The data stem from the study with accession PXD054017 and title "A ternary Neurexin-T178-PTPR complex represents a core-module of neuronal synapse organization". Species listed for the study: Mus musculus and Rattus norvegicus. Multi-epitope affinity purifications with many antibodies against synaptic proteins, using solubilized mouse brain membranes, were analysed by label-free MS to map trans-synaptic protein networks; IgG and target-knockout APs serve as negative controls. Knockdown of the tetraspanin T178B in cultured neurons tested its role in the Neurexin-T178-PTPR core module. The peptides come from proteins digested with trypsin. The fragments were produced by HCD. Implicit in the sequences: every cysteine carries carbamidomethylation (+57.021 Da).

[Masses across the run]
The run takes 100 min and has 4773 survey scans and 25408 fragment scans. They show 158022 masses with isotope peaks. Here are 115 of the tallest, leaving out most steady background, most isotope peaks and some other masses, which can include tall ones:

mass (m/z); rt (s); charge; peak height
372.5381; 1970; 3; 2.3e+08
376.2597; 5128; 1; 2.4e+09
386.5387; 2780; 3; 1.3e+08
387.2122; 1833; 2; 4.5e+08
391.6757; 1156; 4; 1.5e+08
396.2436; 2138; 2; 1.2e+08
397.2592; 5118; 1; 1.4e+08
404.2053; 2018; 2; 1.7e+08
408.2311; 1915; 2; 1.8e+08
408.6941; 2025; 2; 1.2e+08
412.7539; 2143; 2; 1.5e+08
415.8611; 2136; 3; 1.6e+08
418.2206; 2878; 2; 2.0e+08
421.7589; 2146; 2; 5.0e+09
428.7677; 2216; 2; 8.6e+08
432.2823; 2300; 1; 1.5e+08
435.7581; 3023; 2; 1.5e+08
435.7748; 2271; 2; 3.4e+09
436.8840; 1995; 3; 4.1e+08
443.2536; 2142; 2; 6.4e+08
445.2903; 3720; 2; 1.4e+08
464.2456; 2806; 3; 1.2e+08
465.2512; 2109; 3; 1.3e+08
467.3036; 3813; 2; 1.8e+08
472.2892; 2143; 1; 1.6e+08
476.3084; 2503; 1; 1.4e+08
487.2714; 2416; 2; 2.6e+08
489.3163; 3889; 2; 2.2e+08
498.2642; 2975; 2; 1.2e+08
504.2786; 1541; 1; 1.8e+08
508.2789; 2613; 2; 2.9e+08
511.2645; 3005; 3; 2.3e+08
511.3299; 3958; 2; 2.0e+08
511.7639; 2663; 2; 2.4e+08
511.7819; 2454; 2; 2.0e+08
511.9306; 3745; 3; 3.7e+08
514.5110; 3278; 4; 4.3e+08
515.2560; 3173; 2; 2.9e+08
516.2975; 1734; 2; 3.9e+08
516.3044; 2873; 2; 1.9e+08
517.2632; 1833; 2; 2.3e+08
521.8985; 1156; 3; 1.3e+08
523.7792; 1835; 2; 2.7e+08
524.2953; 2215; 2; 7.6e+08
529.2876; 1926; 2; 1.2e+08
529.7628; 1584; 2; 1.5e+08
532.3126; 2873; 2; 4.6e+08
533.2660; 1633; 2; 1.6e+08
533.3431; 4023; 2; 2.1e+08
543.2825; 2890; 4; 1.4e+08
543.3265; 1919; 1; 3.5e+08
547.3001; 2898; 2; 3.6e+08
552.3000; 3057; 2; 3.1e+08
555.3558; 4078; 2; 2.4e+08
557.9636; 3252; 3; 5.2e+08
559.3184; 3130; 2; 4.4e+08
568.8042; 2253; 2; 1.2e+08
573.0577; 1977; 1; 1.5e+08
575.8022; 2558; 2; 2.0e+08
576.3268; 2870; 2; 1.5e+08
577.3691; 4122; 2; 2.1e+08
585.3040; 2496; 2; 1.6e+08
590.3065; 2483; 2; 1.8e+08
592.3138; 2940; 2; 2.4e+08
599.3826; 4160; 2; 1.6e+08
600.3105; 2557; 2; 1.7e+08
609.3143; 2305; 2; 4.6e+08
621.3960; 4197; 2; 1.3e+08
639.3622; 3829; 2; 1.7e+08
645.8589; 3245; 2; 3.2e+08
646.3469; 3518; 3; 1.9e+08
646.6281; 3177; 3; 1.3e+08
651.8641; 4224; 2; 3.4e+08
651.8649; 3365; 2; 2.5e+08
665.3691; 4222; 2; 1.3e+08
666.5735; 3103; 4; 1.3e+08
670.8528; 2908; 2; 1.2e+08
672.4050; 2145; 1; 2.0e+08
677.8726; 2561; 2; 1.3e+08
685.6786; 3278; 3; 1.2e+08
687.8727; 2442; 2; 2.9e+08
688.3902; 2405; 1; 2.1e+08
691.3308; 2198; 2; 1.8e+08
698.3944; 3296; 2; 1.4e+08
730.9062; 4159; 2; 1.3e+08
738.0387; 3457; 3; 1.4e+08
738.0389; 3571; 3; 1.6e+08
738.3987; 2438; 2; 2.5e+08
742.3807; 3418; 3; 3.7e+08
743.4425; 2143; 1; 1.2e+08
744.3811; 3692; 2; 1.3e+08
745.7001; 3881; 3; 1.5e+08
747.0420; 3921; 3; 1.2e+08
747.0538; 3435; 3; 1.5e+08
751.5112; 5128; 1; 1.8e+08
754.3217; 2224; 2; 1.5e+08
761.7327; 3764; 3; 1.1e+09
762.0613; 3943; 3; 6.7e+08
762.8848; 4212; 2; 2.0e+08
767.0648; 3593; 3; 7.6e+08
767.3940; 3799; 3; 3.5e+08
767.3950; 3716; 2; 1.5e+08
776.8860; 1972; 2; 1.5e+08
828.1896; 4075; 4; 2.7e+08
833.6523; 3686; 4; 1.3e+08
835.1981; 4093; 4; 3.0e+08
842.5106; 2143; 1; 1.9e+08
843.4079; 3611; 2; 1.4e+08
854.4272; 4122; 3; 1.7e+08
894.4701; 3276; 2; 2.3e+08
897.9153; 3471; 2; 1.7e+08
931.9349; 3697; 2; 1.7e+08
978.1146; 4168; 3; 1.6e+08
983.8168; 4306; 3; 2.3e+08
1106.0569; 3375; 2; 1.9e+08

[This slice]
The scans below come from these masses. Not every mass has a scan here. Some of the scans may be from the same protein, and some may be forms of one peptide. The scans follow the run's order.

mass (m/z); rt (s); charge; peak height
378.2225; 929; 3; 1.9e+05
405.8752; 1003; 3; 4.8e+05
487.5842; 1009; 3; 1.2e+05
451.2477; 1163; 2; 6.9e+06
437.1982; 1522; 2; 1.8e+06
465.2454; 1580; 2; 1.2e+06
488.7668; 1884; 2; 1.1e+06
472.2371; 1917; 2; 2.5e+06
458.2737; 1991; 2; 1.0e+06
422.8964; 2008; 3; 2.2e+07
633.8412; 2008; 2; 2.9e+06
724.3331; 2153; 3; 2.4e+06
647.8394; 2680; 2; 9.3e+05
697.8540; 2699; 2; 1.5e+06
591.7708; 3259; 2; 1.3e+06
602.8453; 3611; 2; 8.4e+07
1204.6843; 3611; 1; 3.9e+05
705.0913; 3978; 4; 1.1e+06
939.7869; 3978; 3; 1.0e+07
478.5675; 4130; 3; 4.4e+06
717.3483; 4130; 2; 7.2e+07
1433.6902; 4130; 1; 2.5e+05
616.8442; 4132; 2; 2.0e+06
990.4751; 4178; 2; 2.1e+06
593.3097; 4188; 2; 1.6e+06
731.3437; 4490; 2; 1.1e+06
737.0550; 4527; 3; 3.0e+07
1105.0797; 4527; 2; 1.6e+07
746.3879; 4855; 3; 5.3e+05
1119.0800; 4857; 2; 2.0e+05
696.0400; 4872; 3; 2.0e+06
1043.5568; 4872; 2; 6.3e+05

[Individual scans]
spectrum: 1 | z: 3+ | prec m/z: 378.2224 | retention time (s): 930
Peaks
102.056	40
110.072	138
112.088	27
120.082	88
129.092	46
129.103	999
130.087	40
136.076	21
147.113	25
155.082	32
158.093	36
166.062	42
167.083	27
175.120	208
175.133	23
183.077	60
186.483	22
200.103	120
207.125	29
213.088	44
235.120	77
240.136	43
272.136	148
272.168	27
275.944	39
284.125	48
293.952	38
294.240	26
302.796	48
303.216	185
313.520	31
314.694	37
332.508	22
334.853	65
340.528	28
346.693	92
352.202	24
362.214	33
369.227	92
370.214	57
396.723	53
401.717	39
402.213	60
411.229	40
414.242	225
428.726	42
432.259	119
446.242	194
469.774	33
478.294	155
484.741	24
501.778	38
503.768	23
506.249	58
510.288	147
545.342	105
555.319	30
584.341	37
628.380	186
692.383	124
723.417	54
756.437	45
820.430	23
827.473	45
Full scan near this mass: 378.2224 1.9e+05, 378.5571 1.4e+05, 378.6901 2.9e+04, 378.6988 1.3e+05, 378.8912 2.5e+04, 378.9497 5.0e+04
Peptide candidates:
1. LKAQM(ox)IEKR (99%)
Matched peaks: 175.120 y1 | 303.216 y2 | 432.259 y3 | 545.342 y4 | 692.383 y5 | 346.693 y5²⁺ | 820.430 y6 | 446.242 y7²⁺ | 510.288 y8²⁺ | 340.528 y8³⁺ | 158.093 y1-NH3 | 628.380 y5-CH4SO | 314.694 y5-CH4SO²⁺ | 756.437 y6-CH4SO | 401.717 y6-H2O²⁺ | 402.213 y6-NH3²⁺ | 827.473 y7-CH4SO | 414.242 y7-CH4SO²⁺ | 501.778 y8-NH3²⁺ | 102.056 E immonium | 112.088 R-NH3 immonium

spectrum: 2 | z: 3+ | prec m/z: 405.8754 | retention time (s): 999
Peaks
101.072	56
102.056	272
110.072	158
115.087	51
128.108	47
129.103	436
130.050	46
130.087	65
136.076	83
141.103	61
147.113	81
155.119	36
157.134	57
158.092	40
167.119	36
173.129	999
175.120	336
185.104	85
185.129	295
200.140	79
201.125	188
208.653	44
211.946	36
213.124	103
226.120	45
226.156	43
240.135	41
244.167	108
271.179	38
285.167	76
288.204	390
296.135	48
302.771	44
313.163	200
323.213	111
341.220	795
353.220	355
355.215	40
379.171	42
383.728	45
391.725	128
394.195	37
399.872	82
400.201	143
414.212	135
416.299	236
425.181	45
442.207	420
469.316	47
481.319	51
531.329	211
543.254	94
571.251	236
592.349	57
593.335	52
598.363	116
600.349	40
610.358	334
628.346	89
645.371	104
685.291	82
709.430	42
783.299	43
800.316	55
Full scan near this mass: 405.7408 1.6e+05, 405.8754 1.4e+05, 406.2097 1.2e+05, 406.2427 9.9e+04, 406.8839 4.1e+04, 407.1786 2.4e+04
Peptide candidates:
1. (fo)-RQEENDKLR (90%)
Matched peaks: 175.120 y1 | 288.204 y2 | 416.299 y3 | 208.653 y3²⁺ | 531.329 y4 | 645.371 y5 | 185.104 b1 | 313.163 b2 | 442.207 b3 | 571.251 b4 | 685.291 b5 | 800.316 b6 | 158.092 y1-NH3 | 271.179 y2-NH3 | 200.140 y3-NH3²⁺ | 628.346 y5-NH3 | 296.135 b2-NH3 | 425.181 b3-NH3 | 783.299 b6-NH3 | 285.167 a2 | 414.212 a3 | 543.254 a4 | 399.872 prec-H2O³⁺ | 400.201 prec-NH3³⁺ | 101.072 Q immonium | 102.056 E immonium

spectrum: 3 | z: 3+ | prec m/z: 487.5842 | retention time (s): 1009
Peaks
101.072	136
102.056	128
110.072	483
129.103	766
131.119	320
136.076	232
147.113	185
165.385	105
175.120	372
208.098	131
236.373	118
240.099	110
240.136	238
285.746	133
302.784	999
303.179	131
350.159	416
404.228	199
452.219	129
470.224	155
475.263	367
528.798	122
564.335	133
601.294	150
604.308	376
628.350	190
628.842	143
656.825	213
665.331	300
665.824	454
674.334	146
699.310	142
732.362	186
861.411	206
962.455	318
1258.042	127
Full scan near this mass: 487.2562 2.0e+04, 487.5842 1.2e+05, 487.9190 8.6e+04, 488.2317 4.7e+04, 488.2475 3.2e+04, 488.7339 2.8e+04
Peptide candidates:
1. LQEKTEQEATQR (99%)
Matched peaks: 175.120 y1 | 303.179 y2 | 404.228 y3 | 475.263 y4 | 604.308 y5 | 732.362 y6 | 861.411 y7 | 962.455 y8 | 674.334 y11²⁺ | 601.294 y10-H2O²⁺ | 665.331 y11-H2O²⁺ | 665.824 y11-NH3²⁺ | 101.072 Q immonium | 102.056 E immonium

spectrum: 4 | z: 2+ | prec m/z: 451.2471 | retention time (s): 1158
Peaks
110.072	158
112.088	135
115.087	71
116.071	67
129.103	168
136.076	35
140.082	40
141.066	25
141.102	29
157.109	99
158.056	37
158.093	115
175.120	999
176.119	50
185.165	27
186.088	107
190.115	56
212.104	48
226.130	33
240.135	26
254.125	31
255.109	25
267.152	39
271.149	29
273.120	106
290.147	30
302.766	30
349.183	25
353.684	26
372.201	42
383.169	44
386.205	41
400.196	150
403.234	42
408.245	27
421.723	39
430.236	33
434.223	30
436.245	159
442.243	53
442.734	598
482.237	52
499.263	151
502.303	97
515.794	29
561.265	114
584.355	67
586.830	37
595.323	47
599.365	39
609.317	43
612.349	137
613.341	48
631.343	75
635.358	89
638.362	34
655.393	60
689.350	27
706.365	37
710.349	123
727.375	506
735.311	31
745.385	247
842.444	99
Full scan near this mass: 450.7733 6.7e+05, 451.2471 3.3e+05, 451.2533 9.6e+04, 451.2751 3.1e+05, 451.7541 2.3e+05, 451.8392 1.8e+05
Peptide candidates:
1. RNEVLDR (99%)
Matched peaks: 175.120 y1 | 290.147 y2 | 403.234 y3 | 502.303 y4 | 631.343 y5 | 745.385 y6 | 271.149 b2 | 400.196 b3 | 499.263 b4 | 612.349 b5 | 727.375 b6 | 157.109 y1-H2O | 158.093 y1-NH3 | 273.120 y2-NH3 | 386.205 y3-NH3 | 254.125 b2-NH3 | 383.169 b3-NH3 | 482.237 b4-NH3 | 595.323 b5-NH3 | 710.349 b6-NH3 | 372.201 a3 | 584.355 a5 | 442.243 prec-H2O²⁺ | 442.734 prec-NH3²⁺ | 112.088 R-NH3 immonium

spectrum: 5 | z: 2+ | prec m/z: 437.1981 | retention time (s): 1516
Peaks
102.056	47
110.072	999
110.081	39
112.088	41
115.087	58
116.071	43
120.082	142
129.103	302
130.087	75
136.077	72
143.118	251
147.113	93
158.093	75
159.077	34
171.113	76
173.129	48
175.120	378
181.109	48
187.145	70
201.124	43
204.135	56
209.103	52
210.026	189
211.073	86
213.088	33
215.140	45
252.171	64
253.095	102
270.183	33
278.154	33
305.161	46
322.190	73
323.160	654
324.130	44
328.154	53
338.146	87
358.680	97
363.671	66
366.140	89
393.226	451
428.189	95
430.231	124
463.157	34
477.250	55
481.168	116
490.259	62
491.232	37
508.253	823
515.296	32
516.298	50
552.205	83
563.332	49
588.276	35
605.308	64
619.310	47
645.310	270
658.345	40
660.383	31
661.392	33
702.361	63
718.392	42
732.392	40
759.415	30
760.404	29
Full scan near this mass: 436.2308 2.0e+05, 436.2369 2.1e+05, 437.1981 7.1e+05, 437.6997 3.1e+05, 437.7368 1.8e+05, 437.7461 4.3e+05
Peptide candidates:
1. (fo)-EAHDAFR (85%)
2. anything else (15%)
Matched peaks: 175.120 y1 | 322.190 y2 | 393.226 y3 | 508.253 y4 | 645.310 y5 | 323.160 y5²⁺ | 358.680 y6²⁺ | 366.140 b3 | 481.168 b4 | 552.205 b5 | 158.093 y1-NH3 | 305.161 y2-NH3 | 491.232 y4-NH3 | 211.073 b2-H2O | 463.157 b4-H2O | 338.146 a3 | 428.189 prec-H2O²⁺ | 181.109 internal AH-CO | 209.103 internal AH | 253.095 internal HD | 324.130 internal AHD | 102.056 E immonium | 110.072 H immonium | 112.088 R-NH3 immonium | 120.082 F immonium

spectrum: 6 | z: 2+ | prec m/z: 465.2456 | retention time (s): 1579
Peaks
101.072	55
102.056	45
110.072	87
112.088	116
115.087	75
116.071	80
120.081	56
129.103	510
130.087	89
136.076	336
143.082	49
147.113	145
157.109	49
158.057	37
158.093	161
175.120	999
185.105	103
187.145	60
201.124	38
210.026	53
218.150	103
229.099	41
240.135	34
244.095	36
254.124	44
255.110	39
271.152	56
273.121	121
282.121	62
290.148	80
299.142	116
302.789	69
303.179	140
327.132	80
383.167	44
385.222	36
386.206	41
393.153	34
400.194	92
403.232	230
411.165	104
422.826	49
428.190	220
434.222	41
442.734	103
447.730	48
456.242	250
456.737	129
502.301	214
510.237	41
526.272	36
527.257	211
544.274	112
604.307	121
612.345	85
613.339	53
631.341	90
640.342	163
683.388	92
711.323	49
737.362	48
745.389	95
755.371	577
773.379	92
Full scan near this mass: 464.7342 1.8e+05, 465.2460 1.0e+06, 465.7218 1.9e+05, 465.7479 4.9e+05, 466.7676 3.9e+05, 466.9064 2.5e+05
Relative to scan 4, this peptide measures about 28.00 Da heavier. Recurring here: scan 4's y1, y2, y3, y4, y5 and y6. Shifted by that mass: that scan's b3 to 428.190, b4 to 527.257, b5 to 640.342, b6 to 755.371.
Peptide candidates:
1. (fo)-RNEVLDR (85%)
2. anything else (15%)
Matched peaks: 175.120 y1 | 290.148 y2 | 403.232 y3 | 502.301 y4 | 631.341 y5 | 745.389 y6 | 185.105 b1 | 428.190 b3 | 527.257 b4 | 640.342 b5 | 755.371 b6 | 158.093 y1-NH3 | 273.121 y2-NH3 | 385.222 y3-H2O | 386.206 y3-NH3 | 613.339 y5-H2O | 282.121 b2-NH3 | 411.165 b3-NH3 | 510.237 b4-NH3 | 737.362 b6-H2O | 157.109 a1 | 271.152 a2 | 400.194 a3 | 612.345 a5 | 456.242 prec-H2O²⁺ | 456.737 prec-NH3²⁺ | 244.095 internal NE | 102.056 E immonium | 112.088 R-NH3 immonium

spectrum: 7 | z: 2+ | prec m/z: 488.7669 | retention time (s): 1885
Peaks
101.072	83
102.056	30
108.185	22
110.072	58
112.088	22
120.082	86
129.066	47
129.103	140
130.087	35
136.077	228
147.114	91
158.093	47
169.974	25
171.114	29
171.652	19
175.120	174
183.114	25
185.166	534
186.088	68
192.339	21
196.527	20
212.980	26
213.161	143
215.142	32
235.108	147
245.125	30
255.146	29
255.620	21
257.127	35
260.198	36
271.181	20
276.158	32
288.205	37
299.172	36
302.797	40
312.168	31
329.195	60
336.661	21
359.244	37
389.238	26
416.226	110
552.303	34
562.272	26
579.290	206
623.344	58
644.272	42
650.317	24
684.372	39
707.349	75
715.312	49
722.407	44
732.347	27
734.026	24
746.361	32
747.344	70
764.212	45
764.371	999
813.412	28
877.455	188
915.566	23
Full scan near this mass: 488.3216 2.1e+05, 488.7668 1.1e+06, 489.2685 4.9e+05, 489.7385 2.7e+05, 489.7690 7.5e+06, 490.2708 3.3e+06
Peptide candidates:
1. VLGQYSGPR (99%)
Matched peaks: 175.120 y1 | 329.195 y3 | 416.226 y4 | 579.290 y5 | 707.349 y6 | 764.371 y7 | 877.455 y8 | 213.161 b2 | 158.093 y1-NH3 | 255.146 y2-NH3 | 312.168 y3-NH3 | 746.361 y7-H2O | 747.344 y7-NH3 | 185.166 a2 | 171.114 internal LG | 186.088 internal GQ | 299.172 internal LGQ | 101.072 Q immonium | 112.088 R-NH3 immonium | 136.077 Y immonium

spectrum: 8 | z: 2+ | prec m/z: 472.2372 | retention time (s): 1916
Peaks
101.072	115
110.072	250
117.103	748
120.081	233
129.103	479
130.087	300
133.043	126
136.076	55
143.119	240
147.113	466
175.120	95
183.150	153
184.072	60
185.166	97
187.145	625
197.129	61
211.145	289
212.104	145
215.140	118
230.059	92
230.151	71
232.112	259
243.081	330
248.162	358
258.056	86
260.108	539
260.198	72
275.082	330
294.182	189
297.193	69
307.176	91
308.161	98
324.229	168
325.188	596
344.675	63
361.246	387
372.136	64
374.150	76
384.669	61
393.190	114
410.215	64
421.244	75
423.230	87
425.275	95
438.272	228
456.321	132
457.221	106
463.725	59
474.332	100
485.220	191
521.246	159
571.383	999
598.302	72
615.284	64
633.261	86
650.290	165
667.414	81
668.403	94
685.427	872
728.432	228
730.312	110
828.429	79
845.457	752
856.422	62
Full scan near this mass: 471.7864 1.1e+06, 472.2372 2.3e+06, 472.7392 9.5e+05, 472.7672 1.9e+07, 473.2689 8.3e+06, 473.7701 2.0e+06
Peptide candidates:
1. (fo)-LNHQEFK (75%)
2. anything else (25%)
Matched peaks: 147.113 y1 | 294.182 y2 | 423.230 y3 | 344.675 y5²⁺ | 393.190 b3 | 521.246 b4 | 650.290 b5 | 129.103 y1-H2O | 130.087 y1-NH3 | 633.261 b5-NH3 | 463.725 prec-NH3²⁺ | 101.072 Q immonium | 110.072 H immonium | 120.081 F immonium

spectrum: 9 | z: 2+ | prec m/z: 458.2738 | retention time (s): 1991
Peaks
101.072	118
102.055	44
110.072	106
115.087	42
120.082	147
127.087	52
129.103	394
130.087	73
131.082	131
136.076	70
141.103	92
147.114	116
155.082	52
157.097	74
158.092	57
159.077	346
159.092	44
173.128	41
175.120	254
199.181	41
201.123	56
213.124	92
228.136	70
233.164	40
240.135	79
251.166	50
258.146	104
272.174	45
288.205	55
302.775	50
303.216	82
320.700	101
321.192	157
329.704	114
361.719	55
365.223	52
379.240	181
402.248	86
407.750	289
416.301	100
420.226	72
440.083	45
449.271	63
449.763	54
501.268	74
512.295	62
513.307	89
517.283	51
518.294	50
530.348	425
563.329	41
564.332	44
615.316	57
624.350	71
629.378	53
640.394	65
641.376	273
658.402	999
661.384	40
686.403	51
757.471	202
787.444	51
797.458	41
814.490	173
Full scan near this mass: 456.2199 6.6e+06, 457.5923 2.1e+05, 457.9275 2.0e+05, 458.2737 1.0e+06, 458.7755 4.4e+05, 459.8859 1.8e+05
Peptide candidates:
1. TGVQNLRK (99%)
Matched peaks: 147.114 y1 | 303.216 y2 | 416.301 y3 | 530.348 y4 | 658.402 y5 | 329.704 y5²⁺ | 757.471 y6 | 379.240 y6²⁺ | 814.490 y7 | 407.750 y7²⁺ | 159.077 b2 | 258.146 b3 | 129.103 y1-H2O | 130.087 y1-NH3 | 641.376 y5-NH3 | 321.192 y5-NH3²⁺ | 240.135 b3-H2O | 131.082 a2 | 449.271 prec-H2O²⁺ | 449.763 prec-NH3²⁺ | 157.097 internal GV | 228.136 internal VQ | 512.295 internal QNLR | 101.072 Q immonium

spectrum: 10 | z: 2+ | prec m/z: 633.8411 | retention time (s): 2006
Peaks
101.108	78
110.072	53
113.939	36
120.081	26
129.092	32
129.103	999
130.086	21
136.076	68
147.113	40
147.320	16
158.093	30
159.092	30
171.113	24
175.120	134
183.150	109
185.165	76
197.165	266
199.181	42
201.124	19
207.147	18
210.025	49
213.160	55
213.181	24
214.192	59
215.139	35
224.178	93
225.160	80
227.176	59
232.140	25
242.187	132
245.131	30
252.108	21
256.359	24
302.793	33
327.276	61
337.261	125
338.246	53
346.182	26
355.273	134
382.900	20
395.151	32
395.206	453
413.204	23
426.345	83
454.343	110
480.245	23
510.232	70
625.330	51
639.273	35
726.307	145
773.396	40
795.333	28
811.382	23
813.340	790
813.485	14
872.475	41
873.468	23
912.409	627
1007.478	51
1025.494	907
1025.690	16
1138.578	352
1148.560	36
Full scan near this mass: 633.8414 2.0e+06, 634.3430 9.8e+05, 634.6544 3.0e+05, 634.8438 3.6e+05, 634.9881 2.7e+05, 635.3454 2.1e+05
Peptide candidates:
1. KLLVSSEDYGR (99%)
Matched peaks: 175.120 y1 | 232.140 y2 | 395.206 y3 | 510.232 y4 | 639.273 y5 | 726.307 y6 | 813.340 y7 | 912.409 y8 | 1025.494 y9 | 1138.578 y10 | 242.187 b2 | 355.273 b3 | 454.343 b4 | 872.475 b8 | 158.093 y1-NH3 | 795.333 y7-H2O | 1007.478 y9-H2O | 224.178 b2-H2O | 225.160 b2-NH3 | 337.261 b3-H2O | 338.246 b3-NH3 | 101.108 a1 | 214.192 a2 | 327.276 a3 | 426.345 a4 | 625.330 prec-NH3²⁺ | 185.165 internal LV-CO | 199.181 internal LL-CO | 213.160 internal LV | 227.176 internal LL | 136.076 Y immonium

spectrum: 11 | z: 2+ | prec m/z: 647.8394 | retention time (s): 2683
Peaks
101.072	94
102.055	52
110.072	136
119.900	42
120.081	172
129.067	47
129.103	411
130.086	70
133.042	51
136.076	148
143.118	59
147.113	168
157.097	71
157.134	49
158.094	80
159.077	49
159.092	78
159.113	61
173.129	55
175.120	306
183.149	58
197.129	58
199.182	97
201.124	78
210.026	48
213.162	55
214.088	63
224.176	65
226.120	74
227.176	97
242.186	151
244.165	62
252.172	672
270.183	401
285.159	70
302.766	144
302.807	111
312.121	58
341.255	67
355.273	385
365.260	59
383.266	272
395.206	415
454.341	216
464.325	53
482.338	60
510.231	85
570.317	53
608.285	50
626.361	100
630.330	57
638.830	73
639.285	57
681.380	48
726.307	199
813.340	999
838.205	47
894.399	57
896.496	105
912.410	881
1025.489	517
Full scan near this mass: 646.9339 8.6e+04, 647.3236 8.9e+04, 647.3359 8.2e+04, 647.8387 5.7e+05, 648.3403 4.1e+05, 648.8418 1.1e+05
Peptide candidates:
1. (fo)-KLLVSSEDYGR (50%)
2. K(fo)LLVSSEDYGR (15%)
3. anything else (35%)
These differ only in where the modification sits.
Matched peaks (best match): 175.120 y1 | 395.206 y3 | 510.231 y4 | 726.307 y6 | 813.340 y7 | 912.410 y8 | 1025.489 y9 | 157.097 b1 | 270.183 b2 | 383.266 b3 | 482.338 b4 | 158.094 y1-NH3 | 894.399 y8-H2O | 252.172 b2-H2O | 365.260 b3-H2O | 464.325 b4-H2O | 129.103 a1 | 242.186 a2 | 355.273 a3 | 454.341 a4 | 638.830 prec-H2O²⁺ | 199.182 internal LL-CO | 213.162 internal LV | 227.176 internal LL | 102.055 E immonium | 136.076 Y immonium

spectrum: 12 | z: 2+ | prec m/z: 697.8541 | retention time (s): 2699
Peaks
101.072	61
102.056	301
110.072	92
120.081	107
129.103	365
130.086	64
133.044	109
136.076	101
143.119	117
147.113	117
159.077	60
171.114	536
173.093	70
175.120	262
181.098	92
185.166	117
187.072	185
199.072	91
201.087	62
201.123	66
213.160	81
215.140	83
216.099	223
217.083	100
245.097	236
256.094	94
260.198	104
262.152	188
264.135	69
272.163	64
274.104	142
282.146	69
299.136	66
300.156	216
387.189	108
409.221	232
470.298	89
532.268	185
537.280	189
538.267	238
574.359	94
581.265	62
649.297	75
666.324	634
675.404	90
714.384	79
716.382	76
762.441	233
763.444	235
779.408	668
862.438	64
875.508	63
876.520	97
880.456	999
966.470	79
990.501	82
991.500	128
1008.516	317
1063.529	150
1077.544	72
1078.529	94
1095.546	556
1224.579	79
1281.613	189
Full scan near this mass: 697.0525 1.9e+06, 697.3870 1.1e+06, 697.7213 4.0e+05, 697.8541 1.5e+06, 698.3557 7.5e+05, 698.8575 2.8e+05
Peptide candidates:
1. LGESQTLQQ(deam)FSR (60%)
2. LGESQTLQ(deam)QFSR (35%)
These differ only in where the modification sits.
Matched peaks (best match): 175.120 y1 | 262.152 y2 | 409.221 y3 | 538.267 y4 | 666.324 y5 | 779.408 y6 | 880.456 y7 | 1008.516 y8 | 1095.546 y9 | 1281.613 y11 | 171.114 b2 | 300.156 b3 | 387.189 b4 | 649.297 y5-NH3 | 862.438 y7-H2O | 990.501 y8-H2O | 1077.544 y9-H2O | 1078.529 y9-NH3 | 282.146 b3-H2O | 143.119 a2 | 272.163 a3 | 159.077 internal GE-CO | 187.072 internal GE | 199.072 internal ES-H2O | 215.140 internal TL | 216.099 internal SQ | 217.083 internal ES | 256.094 internal GES-H2O | 274.104 internal GES | 101.072 Q immonium | 102.056 E immonium | 120.081 F immonium

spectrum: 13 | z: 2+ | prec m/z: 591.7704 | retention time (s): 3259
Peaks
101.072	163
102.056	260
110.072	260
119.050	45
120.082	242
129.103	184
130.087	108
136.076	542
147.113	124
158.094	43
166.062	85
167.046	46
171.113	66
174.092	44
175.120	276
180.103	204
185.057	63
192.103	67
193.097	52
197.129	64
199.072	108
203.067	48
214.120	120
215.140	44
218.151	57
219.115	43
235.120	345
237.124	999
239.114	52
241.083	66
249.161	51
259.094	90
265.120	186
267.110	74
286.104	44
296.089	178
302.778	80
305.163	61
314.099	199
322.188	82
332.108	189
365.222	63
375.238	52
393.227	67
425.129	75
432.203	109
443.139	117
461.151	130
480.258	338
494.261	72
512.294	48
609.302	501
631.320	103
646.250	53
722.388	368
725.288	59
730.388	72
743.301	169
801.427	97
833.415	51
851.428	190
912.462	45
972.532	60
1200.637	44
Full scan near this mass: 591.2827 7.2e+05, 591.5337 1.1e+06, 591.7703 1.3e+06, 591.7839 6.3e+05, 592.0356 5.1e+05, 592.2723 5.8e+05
Peptide candidates:
1. (fo)-SSEEIESAFR (85%)
2. anything else (15%)
Matched peaks: 175.120 y1 | 322.188 y2 | 393.227 y3 | 480.258 y4 | 609.302 y5 | 722.388 y6 | 851.428 y7 | 203.067 b2 | 332.108 b3 | 461.151 b4 | 158.094 y1-NH3 | 305.163 y2-NH3 | 833.415 y7-H2O | 185.057 b2-H2O | 314.099 b3-H2O | 443.139 b4-H2O | 102.056 E immonium | 120.082 F immonium

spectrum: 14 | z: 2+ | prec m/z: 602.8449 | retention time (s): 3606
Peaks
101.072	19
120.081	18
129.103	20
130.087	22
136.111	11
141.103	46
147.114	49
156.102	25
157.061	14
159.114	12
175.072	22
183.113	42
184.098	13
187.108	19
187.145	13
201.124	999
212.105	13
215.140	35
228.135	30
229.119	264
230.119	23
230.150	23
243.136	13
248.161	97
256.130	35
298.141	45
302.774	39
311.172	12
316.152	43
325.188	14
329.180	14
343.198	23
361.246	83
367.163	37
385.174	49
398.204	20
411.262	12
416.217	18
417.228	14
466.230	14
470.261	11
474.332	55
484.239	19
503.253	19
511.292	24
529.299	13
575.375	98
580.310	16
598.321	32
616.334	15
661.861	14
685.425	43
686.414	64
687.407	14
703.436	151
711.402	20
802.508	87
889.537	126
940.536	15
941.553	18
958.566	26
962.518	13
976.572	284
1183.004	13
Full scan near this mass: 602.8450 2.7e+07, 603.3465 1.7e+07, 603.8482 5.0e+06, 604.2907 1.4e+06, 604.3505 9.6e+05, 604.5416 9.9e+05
Peptide candidates:
1. DLSSVQTLLTK (99%)
Matched peaks: 147.114 y1 | 248.161 y2 | 361.246 y3 | 474.332 y4 | 575.375 y5 | 703.436 y6 | 802.508 y7 | 889.537 y8 | 976.572 y9 | 229.119 b2 | 316.152 b3 | 129.103 y1-H2O | 130.087 y1-NH3 | 230.150 y2-H2O | 685.425 y6-H2O | 686.414 y6-NH3 | 958.566 y9-H2O | 298.141 b3-H2O | 385.174 b4-H2O | 484.239 b5-H2O | 201.124 a2 | 157.061 internal SS-H2O | 159.114 internal SV-CO | 175.072 internal SS | 187.108 internal SV | 187.145 internal TL-CO | 215.140 internal TL | 228.135 internal VQ | 325.188 internal QTL-H2O | 343.198 internal QTL | 416.217 internal SVQT | 101.072 Q immonium

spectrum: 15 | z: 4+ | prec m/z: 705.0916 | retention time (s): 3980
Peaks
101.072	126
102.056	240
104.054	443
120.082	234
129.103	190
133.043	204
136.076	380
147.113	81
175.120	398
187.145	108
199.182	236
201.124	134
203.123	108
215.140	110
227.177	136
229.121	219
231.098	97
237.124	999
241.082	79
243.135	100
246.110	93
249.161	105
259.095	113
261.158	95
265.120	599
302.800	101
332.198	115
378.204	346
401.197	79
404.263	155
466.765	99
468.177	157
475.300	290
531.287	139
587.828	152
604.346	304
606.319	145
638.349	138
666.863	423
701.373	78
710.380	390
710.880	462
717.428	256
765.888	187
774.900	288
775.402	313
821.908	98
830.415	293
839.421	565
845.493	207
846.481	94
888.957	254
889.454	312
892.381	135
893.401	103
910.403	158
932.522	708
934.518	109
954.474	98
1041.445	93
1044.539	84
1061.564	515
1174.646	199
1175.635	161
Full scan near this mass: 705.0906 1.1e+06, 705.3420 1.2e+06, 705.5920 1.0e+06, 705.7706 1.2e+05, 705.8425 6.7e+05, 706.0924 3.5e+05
Peptide candidates:
1. TYLLDGSCMVEESGTLESQLEATKR (99%)
Matched peaks: 175.120 y1 | 404.263 y3 | 475.300 y4 | 604.346 y5 | 717.428 y6 | 845.493 y7 | 932.522 y8 | 466.765 y8²⁺ | 1061.564 y9 | 531.287 y9²⁺ | 1174.646 y10 | 587.828 y10²⁺ | 638.349 y11²⁺ | 666.863 y12²⁺ | 710.380 y13²⁺ | 774.900 y14²⁺ | 839.421 y15²⁺ | 888.957 y16²⁺ | 954.474 y17²⁺ | 265.120 b2 | 378.204 b3 | 606.319 b5 | 910.403 b8 | 1041.445 b9 | 1044.539 y9-NH3 | 701.373 y13-H2O²⁺ | 765.888 y14-H2O²⁺ | 830.415 y15-H2O²⁺ | 892.381 b8-H2O | 237.124 a2 | 187.145 internal TL-CO | 199.182 internal LL-CO | 201.124 internal LD-CO | 215.140 internal TL | 227.177 internal LL | 229.121 internal LD | 231.098 internal EE-CO | 241.082 internal EE-H2O | 243.135 internal LE | 246.110 internal SGT | 259.095 internal EE | 101.072 Q immonium | 102.056 E immonium | 104.054 M immonium | 133.043 C(cam) immonium | 136.076 Y immonium | 710.880 y13²⁺+i | 775.402 y14²⁺+i | 889.454 y16²⁺+i

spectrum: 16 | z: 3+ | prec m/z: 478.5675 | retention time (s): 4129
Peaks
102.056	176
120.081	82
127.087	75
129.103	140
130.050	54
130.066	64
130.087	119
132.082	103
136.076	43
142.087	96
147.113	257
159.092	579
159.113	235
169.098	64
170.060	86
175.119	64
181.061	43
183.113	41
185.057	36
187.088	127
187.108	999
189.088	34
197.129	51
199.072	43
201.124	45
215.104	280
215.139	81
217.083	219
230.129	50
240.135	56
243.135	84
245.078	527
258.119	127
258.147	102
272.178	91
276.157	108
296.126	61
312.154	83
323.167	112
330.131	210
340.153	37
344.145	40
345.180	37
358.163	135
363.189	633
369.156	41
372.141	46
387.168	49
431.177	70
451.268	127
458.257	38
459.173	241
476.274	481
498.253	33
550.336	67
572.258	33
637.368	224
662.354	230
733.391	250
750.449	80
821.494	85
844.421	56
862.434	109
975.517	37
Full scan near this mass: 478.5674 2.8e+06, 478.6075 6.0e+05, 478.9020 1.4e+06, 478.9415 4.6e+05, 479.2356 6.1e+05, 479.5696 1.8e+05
Peptide candidates:
1. DVDEIEAWISEK (99%)
Matched peaks: 147.113 y1 | 276.157 y2 | 363.189 y3 | 476.274 y4 | 662.354 y5 | 733.391 y6 | 862.434 y7 | 975.517 y8 | 215.104 b2 | 330.131 b3 | 459.173 b4 | 572.258 b5 | 129.103 y1-H2O | 130.087 y1-NH3 | 258.147 y2-H2O | 345.180 y3-H2O | 230.129 y4-NH3²⁺ | 323.167 y5-NH3²⁺ | 844.421 y7-H2O | 187.108 a2 | 431.177 a4 | 183.113 internal IS-H2O | 189.088 internal SE-CO | 199.072 internal SE-H2O | 201.124 internal IS | 215.139 internal EI-CO | 217.083 internal SE | 243.135 internal EI | 245.078 internal DE | 340.153 internal DEI-H2O | 344.145 internal VDE | 358.163 internal DEI | 369.156 internal EAW-H2O | 387.168 internal EAW | 102.056 E immonium | 159.092 W immonium

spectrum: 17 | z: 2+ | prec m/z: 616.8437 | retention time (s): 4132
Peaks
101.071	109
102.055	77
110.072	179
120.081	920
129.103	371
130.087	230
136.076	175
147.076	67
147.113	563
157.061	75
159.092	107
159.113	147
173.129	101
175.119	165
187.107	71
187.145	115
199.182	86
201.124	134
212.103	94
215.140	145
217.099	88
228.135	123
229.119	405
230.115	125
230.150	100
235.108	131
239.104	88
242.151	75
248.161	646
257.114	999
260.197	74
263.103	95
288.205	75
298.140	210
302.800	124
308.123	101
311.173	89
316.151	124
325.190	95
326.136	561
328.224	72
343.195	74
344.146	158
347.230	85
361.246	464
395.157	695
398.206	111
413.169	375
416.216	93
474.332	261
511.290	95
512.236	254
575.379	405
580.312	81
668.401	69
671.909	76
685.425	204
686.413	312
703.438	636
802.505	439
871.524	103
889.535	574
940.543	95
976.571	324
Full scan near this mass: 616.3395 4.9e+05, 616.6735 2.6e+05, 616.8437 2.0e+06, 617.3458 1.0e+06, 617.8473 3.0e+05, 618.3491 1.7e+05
Compared with scan 14, the neutral mass is about 28.00 Da heavier. Shared peaks include scan 14's y2, y3, y4, y5, y6, y7, y8 and y9. Moved by the same mass: scan 14's b2 to 257.114, b3 to 344.146.
Peptide candidates:
1. (fo)-DLSSVQTLLTK (90%)
Matched peaks: 147.113 y1 | 248.161 y2 | 361.246 y3 | 474.332 y4 | 575.379 y5 | 703.438 y6 | 802.505 y7 | 889.535 y8 | 976.571 y9 | 257.114 b2 | 344.146 b3 | 129.103 y1-H2O | 130.087 y1-NH3 | 230.150 y2-H2O | 685.425 y6-H2O | 686.413 y6-NH3 | 871.524 y8-H2O | 239.104 b2-H2O | 326.136 b3-H2O | 413.169 b4-H2O | 512.236 b5-H2O | 229.119 a2 | 316.151 a3 | 159.113 internal SV-CO | 173.129 internal LS-CO | 187.107 internal SV | 187.145 internal TL-CO | 201.124 internal LS | 212.103 internal QT-H2O | 215.140 internal TL | 228.135 internal VQ | 230.115 internal QT | 328.224 internal TLL | 416.216 internal SVQT | 101.071 Q immonium

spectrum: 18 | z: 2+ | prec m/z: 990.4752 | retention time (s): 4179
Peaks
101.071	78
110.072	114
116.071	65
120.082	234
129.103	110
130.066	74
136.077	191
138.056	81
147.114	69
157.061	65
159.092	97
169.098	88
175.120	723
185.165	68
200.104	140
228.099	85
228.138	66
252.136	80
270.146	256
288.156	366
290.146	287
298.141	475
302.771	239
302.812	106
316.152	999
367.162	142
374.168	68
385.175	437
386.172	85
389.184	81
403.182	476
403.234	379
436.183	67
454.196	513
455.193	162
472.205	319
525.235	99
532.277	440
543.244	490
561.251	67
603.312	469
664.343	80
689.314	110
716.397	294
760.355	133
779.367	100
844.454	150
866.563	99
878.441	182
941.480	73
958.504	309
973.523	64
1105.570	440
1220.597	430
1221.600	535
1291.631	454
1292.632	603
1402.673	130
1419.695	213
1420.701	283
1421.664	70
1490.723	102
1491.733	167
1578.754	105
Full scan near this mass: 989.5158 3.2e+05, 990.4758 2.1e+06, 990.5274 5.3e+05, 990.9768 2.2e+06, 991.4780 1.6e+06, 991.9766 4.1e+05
Peptide candidates:
1. (fo)-SSLSSAQADFNQLAELDR (80%)
2. anything else (20%)
Matched peaks: 175.120 y1 | 290.146 y2 | 403.234 y3 | 532.277 y4 | 603.312 y5 | 716.397 y6 | 844.454 y7 | 958.504 y8 | 1105.570 y9 | 1220.597 y10 | 1291.631 y11 | 1419.695 y12 | 1490.723 y13 | 316.152 b3 | 403.182 b4 | 561.251 b6 | 689.314 b7 | 760.355 b8 | 941.480 y8-NH3 | 1402.673 y12-NH3 | 298.141 b3-H2O | 385.175 b4-H2O | 472.205 b5-H2O | 543.244 b6-H2O | 288.156 a3 | 200.104 internal AQ | 374.168 internal SSAQ | 386.172 internal AQAD | 101.071 Q immonium | 120.082 F immonium | 1221.600 y10+i | 1292.632 y11+i | 1420.701 y12+i | 1491.733 y13+i

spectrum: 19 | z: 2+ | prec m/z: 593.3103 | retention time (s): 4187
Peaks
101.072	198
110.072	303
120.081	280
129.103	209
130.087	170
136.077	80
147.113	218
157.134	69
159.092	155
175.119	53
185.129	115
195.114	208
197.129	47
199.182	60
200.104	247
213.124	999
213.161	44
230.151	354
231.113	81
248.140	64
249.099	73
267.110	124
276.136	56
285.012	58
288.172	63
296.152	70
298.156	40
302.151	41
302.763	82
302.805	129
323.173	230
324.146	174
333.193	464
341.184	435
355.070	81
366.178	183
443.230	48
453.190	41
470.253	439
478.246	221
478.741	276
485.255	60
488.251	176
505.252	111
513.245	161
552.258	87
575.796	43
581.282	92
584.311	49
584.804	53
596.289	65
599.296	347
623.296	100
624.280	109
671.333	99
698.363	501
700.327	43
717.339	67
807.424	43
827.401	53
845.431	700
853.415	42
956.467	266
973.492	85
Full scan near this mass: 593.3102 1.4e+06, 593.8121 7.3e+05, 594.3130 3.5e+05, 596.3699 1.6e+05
Peptide candidates:
1. (fo)-LAQFVEHWK (90%)
Matched peaks: 147.113 y1 | 333.193 y2 | 470.253 y3 | 599.296 y4 | 698.363 y5 | 845.431 y6 | 973.492 y7 | 213.124 b2 | 341.184 b3 | 488.251 b4 | 853.415 b7 | 129.103 y1-H2O | 130.087 y1-NH3 | 581.282 y4-H2O | 956.467 y7-NH3 | 478.246 y7-H2O²⁺ | 478.741 y7-NH3²⁺ | 195.114 b2-H2O | 323.173 b3-H2O | 185.129 a2 | 200.104 internal AQ | 248.140 internal QF-CO | 249.099 internal EH-H2O | 267.110 internal EH | 276.136 internal QF | 296.152 internal HW-CO | 324.146 internal HW | 366.178 internal VEH | 453.190 internal EHW | 513.245 internal FVEH | 552.258 internal VEHW | 101.072 Q immonium | 110.072 H immonium | 120.081 F immonium | 159.092 W immonium

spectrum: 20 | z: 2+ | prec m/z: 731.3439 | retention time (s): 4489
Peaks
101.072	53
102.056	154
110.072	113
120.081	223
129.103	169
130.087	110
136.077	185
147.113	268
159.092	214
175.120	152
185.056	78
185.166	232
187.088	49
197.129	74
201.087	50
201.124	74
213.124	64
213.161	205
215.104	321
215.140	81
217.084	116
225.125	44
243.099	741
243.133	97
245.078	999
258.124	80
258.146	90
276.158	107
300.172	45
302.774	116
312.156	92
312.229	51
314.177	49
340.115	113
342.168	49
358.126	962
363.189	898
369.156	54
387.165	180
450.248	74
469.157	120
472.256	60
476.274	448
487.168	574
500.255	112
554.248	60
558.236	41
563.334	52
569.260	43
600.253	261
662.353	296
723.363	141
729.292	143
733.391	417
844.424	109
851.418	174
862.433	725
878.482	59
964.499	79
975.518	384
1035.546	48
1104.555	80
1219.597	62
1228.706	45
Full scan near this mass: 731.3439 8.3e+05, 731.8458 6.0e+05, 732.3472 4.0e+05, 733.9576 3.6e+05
Against scan 16, the neutral mass is about 27.99 Da heavier. The peaks in common include that scan's y1, y2, y3, y4, y5, y6, y7 and y8. Moved by the same mass: that scan's b2 to 243.099, b3 to 358.126, b4 to 487.168, b5 to 600.253.
Peptide candidates:
1. (fo)-DVDEIEAWISEK (85%)
2. anything else (15%)
Matched peaks: 147.113 y1 | 276.158 y2 | 363.189 y3 | 476.274 y4 | 662.353 y5 | 733.391 y6 | 862.433 y7 | 975.518 y8 | 1104.555 y9 | 1219.597 y10 | 243.099 b2 | 358.126 b3 | 487.168 b4 | 600.253 b5 | 729.292 b6 | 129.103 y1-H2O | 130.087 y1-NH3 | 258.146 y2-H2O | 844.424 y7-H2O | 340.115 b3-H2O | 469.157 b4-H2O | 215.104 a2 | 201.087 internal EA | 201.124 internal IS | 215.140 internal EI-CO | 217.084 internal SE | 225.125 internal EI-H2O | 243.133 internal EI | 245.078 internal DE | 258.124 internal AW | 300.172 internal WI | 369.156 internal EAW-H2O | 387.165 internal EAW | 500.255 internal IEAW | 102.056 E immonium | 159.092 W immonium

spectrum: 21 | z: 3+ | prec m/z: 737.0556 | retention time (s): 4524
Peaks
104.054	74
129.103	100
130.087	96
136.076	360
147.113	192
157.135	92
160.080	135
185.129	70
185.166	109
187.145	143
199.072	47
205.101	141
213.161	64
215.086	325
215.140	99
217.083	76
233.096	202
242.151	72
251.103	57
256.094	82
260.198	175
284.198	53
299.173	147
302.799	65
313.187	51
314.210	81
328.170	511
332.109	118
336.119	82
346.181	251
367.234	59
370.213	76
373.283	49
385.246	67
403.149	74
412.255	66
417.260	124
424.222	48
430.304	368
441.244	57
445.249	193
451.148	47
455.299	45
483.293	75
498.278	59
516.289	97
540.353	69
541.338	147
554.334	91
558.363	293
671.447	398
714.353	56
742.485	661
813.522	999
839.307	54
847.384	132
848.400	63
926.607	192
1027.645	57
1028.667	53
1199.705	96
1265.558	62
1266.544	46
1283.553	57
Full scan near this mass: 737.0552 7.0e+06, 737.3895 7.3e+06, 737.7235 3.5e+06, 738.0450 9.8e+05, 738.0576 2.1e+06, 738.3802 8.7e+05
Peptide candidates:
1. MTLVASEDYGDTLAAIQGLLK (99%)
Matched peaks: 147.113 y1 | 260.198 y2 | 373.283 y3 | 187.145 y3²⁺ | 430.304 y4 | 558.363 y5 | 671.447 y6 | 742.485 y7 | 813.522 y8 | 926.607 y9 | 1027.645 y10 | 1199.705 y12 | 233.096 b2 | 346.181 b3 | 445.249 b4 | 516.289 b5 | 847.384 b8 | 1283.553 b12 | 129.103 y1-H2O | 130.087 y1-NH3 | 541.338 y5-NH3 | 215.086 b2-H2O | 328.170 b3-H2O | 498.278 b5-H2O | 714.353 b7-H2O | 205.101 a2 | 157.135 internal LA-CO | 185.129 internal LA | 185.166 internal LV-CO | 199.072 internal SE-H2O | 213.161 internal LV | 215.140 internal TL | 217.083 internal SE | 242.151 internal IQ | 284.198 internal LVA | 299.173 internal IQG | 313.187 internal AIQ | 314.210 internal TLV | 332.109 internal SED | 336.119 internal DYG | 370.213 internal AIQG | 385.246 internal TLVA | 403.149 internal ASED | 412.255 internal IQGL | 451.148 internal DYGD | 104.054 M immonium | 136.076 Y immonium

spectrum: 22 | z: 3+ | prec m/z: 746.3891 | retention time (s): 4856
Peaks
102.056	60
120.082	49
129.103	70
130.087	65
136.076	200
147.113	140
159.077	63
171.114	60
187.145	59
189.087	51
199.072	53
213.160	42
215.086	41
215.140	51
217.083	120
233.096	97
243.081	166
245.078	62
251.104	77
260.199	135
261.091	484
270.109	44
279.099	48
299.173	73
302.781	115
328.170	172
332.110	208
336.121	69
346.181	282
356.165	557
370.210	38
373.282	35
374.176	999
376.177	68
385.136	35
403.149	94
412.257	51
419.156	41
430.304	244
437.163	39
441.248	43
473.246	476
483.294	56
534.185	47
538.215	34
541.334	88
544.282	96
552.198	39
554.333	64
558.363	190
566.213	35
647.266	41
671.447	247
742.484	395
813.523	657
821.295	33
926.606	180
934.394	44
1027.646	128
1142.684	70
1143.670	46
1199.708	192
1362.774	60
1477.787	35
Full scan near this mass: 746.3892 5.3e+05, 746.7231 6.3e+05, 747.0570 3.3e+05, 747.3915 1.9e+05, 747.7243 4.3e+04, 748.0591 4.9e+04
Relative to scan 21, the neutral mass is about 28.00 Da heavier. The peaks in common include scan 21's y4, y5, y6, y7, y8, y9, y10 and y12. Moved by the same mass: that scan's b2 to 261.091, b3 to 374.176, b4 to 473.246, b5 to 544.282.
Peptide candidates:
1. (fo)-MTLVASEDYGDTLAAIQGLLK (90%)
Matched peaks: 147.113 y1 | 260.199 y2 | 373.282 y3 | 187.145 y3²⁺ | 430.304 y4 | 558.363 y5 | 671.447 y6 | 742.484 y7 | 813.523 y8 | 926.606 y9 | 1027.646 y10 | 1142.684 y11 | 1199.708 y12 | 1362.774 y13 | 1477.787 y14 | 261.091 b2 | 374.176 b3 | 473.246 b4 | 544.282 b5 | 129.103 y1-H2O | 130.087 y1-NH3 | 541.334 y5-NH3 | 243.081 b2-H2O | 356.165 b3-H2O | 233.096 a2 | 346.181 a3 | 159.077 internal AS | 171.114 internal VA | 189.087 internal SE-CO | 199.072 internal SE-H2O | 213.160 internal LV | 215.140 internal TL | 217.083 internal SE | 245.078 internal ED | 251.104 internal DY-CO | 279.099 internal DY | 299.173 internal IQG | 332.110 internal SED | 336.121 internal DYG | 370.210 internal AIQG | 403.149 internal ASED | 412.257 internal IQGL | 102.056 E immonium | 136.076 Y immonium

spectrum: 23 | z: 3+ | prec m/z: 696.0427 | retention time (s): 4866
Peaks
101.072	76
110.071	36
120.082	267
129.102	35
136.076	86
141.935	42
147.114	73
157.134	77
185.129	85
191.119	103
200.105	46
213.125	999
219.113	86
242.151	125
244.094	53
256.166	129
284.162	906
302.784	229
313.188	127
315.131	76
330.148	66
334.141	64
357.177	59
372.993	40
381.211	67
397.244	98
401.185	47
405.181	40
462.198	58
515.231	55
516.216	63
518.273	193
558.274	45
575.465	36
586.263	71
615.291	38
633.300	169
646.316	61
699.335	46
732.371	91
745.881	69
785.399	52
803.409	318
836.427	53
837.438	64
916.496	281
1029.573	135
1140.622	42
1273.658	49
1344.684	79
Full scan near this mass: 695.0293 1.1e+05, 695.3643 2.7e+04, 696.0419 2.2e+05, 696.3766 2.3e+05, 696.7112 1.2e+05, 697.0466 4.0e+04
Peptide candidates:
1. (fo)-IAALQAFADQLIAVDHYAK (90%)
Matched peaks: 147.114 y1 | 381.211 y3 | 518.273 y4 | 633.300 y5 | 732.371 y6 | 803.409 y7 | 916.496 y8 | 1029.573 y9 | 745.881 y13²⁺ | 213.125 b2 | 284.162 b3 | 397.244 b4 | 129.102 y1-H2O | 615.291 y5-H2O | 785.399 y7-H2O | 1140.622 y10-NH3 | 836.427 y15-H2O²⁺ | 185.129 a2 | 256.166 a3 | 191.119 internal AF-CO | 200.105 internal QA | 219.113 internal AF | 242.151 internal LQ | 244.094 internal DQ | 313.188 internal ALQ | 315.131 internal ADQ | 334.141 internal FAD | 357.177 internal DQL | 405.181 internal AFAD | 462.198 internal FADQ | 101.072 Q immonium | 110.071 H immonium | 120.082 F immonium | 136.076 Y immonium

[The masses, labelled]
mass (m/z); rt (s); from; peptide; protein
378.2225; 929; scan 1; LKAQM(ox)IEKR; Sptan1
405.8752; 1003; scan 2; (fo)-RQEENDKLR; Sptan1
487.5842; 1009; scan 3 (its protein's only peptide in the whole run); LQEKTEQEATQR; Camsap3 (rests on one peptide)
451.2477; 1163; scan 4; RNEVLDR; Sptan1
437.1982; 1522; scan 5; (fo)-EAHDAFR; Sptan1
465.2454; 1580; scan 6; (fo)-RNEVLDR; Sptan1
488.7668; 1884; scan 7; VLGQYSGPR; Sez6
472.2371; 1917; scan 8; (fo)-LNHQEFK (uncertain); Sptan1, if the peptide is right
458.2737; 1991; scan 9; TGVQNLRK; Sptan1
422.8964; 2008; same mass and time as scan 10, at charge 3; KLLVSSEDYGR; Sptan1
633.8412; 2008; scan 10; KLLVSSEDYGR; Sptan1
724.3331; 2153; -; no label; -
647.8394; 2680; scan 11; (fo)-KLLVSSEDYGR (only a guess); Sptan1, if the peptide is right
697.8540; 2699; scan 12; LGESQTLQQ(deam)FSR (site uncertain); Sptan1
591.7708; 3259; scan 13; (fo)-SSEEIESAFR; Sptan1
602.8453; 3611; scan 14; DLSSVQTLLTK; Sptan1
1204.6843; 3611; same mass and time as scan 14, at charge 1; DLSSVQTLLTK; Sptan1
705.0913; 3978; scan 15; TYLLDGSCMVEESGTLESQLEATKR; Sptan1
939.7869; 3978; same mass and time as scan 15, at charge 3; TYLLDGSCMVEESGTLESQLEATKR; Sptan1
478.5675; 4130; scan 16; DVDEIEAWISEK; Sptan1
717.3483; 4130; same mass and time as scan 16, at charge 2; DVDEIEAWISEK; Sptan1
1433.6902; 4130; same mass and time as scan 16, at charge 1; DVDEIEAWISEK; Sptan1
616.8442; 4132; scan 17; (fo)-DLSSVQTLLTK; Sptan1
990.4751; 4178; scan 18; (fo)-SSLSSAQADFNQLAELDR (uncertain); Sptan1, if the peptide is right
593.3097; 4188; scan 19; (fo)-LAQFVEHWK; Sptan1
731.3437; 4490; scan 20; (fo)-DVDEIEAWISEK; Sptan1
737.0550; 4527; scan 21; MTLVASEDYGDTLAAIQGLLK; Sptan1
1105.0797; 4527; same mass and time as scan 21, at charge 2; MTLVASEDYGDTLAAIQGLLK; Sptan1
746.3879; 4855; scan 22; (fo)-MTLVASEDYGDTLAAIQGLLK; Sptan1
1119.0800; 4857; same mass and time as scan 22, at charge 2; (fo)-MTLVASEDYGDTLAAIQGLLK; Sptan1
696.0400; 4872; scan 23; (fo)-IAALQAFADQLIAVDHYAK; Sptan1
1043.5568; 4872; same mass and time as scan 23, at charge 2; (fo)-IAALQAFADQLIAVDHYAK; Sptan1

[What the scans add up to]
- Scans 1, 2, 4, 5, 6, 9, 10, 12, 13, 14, 15, 16, 17, 19, 20, 21, 22 and 23: 14 peptides of Spectrin alpha chain, non-erythrocytic 1 (Sptan1, P16086, Rattus norvegicus). These scans cover residues 1501-1519, 1526-1532, 1536-1544, 1547-1570, 1784-1794, 1797-1804, 1845-1853, 1890-1910, 2007-2017, 2131-2137, 2199-2207, 2226-2250 and 2405-2414 of its 2472 residues. Scans 8, 11 and 18 may belong here too.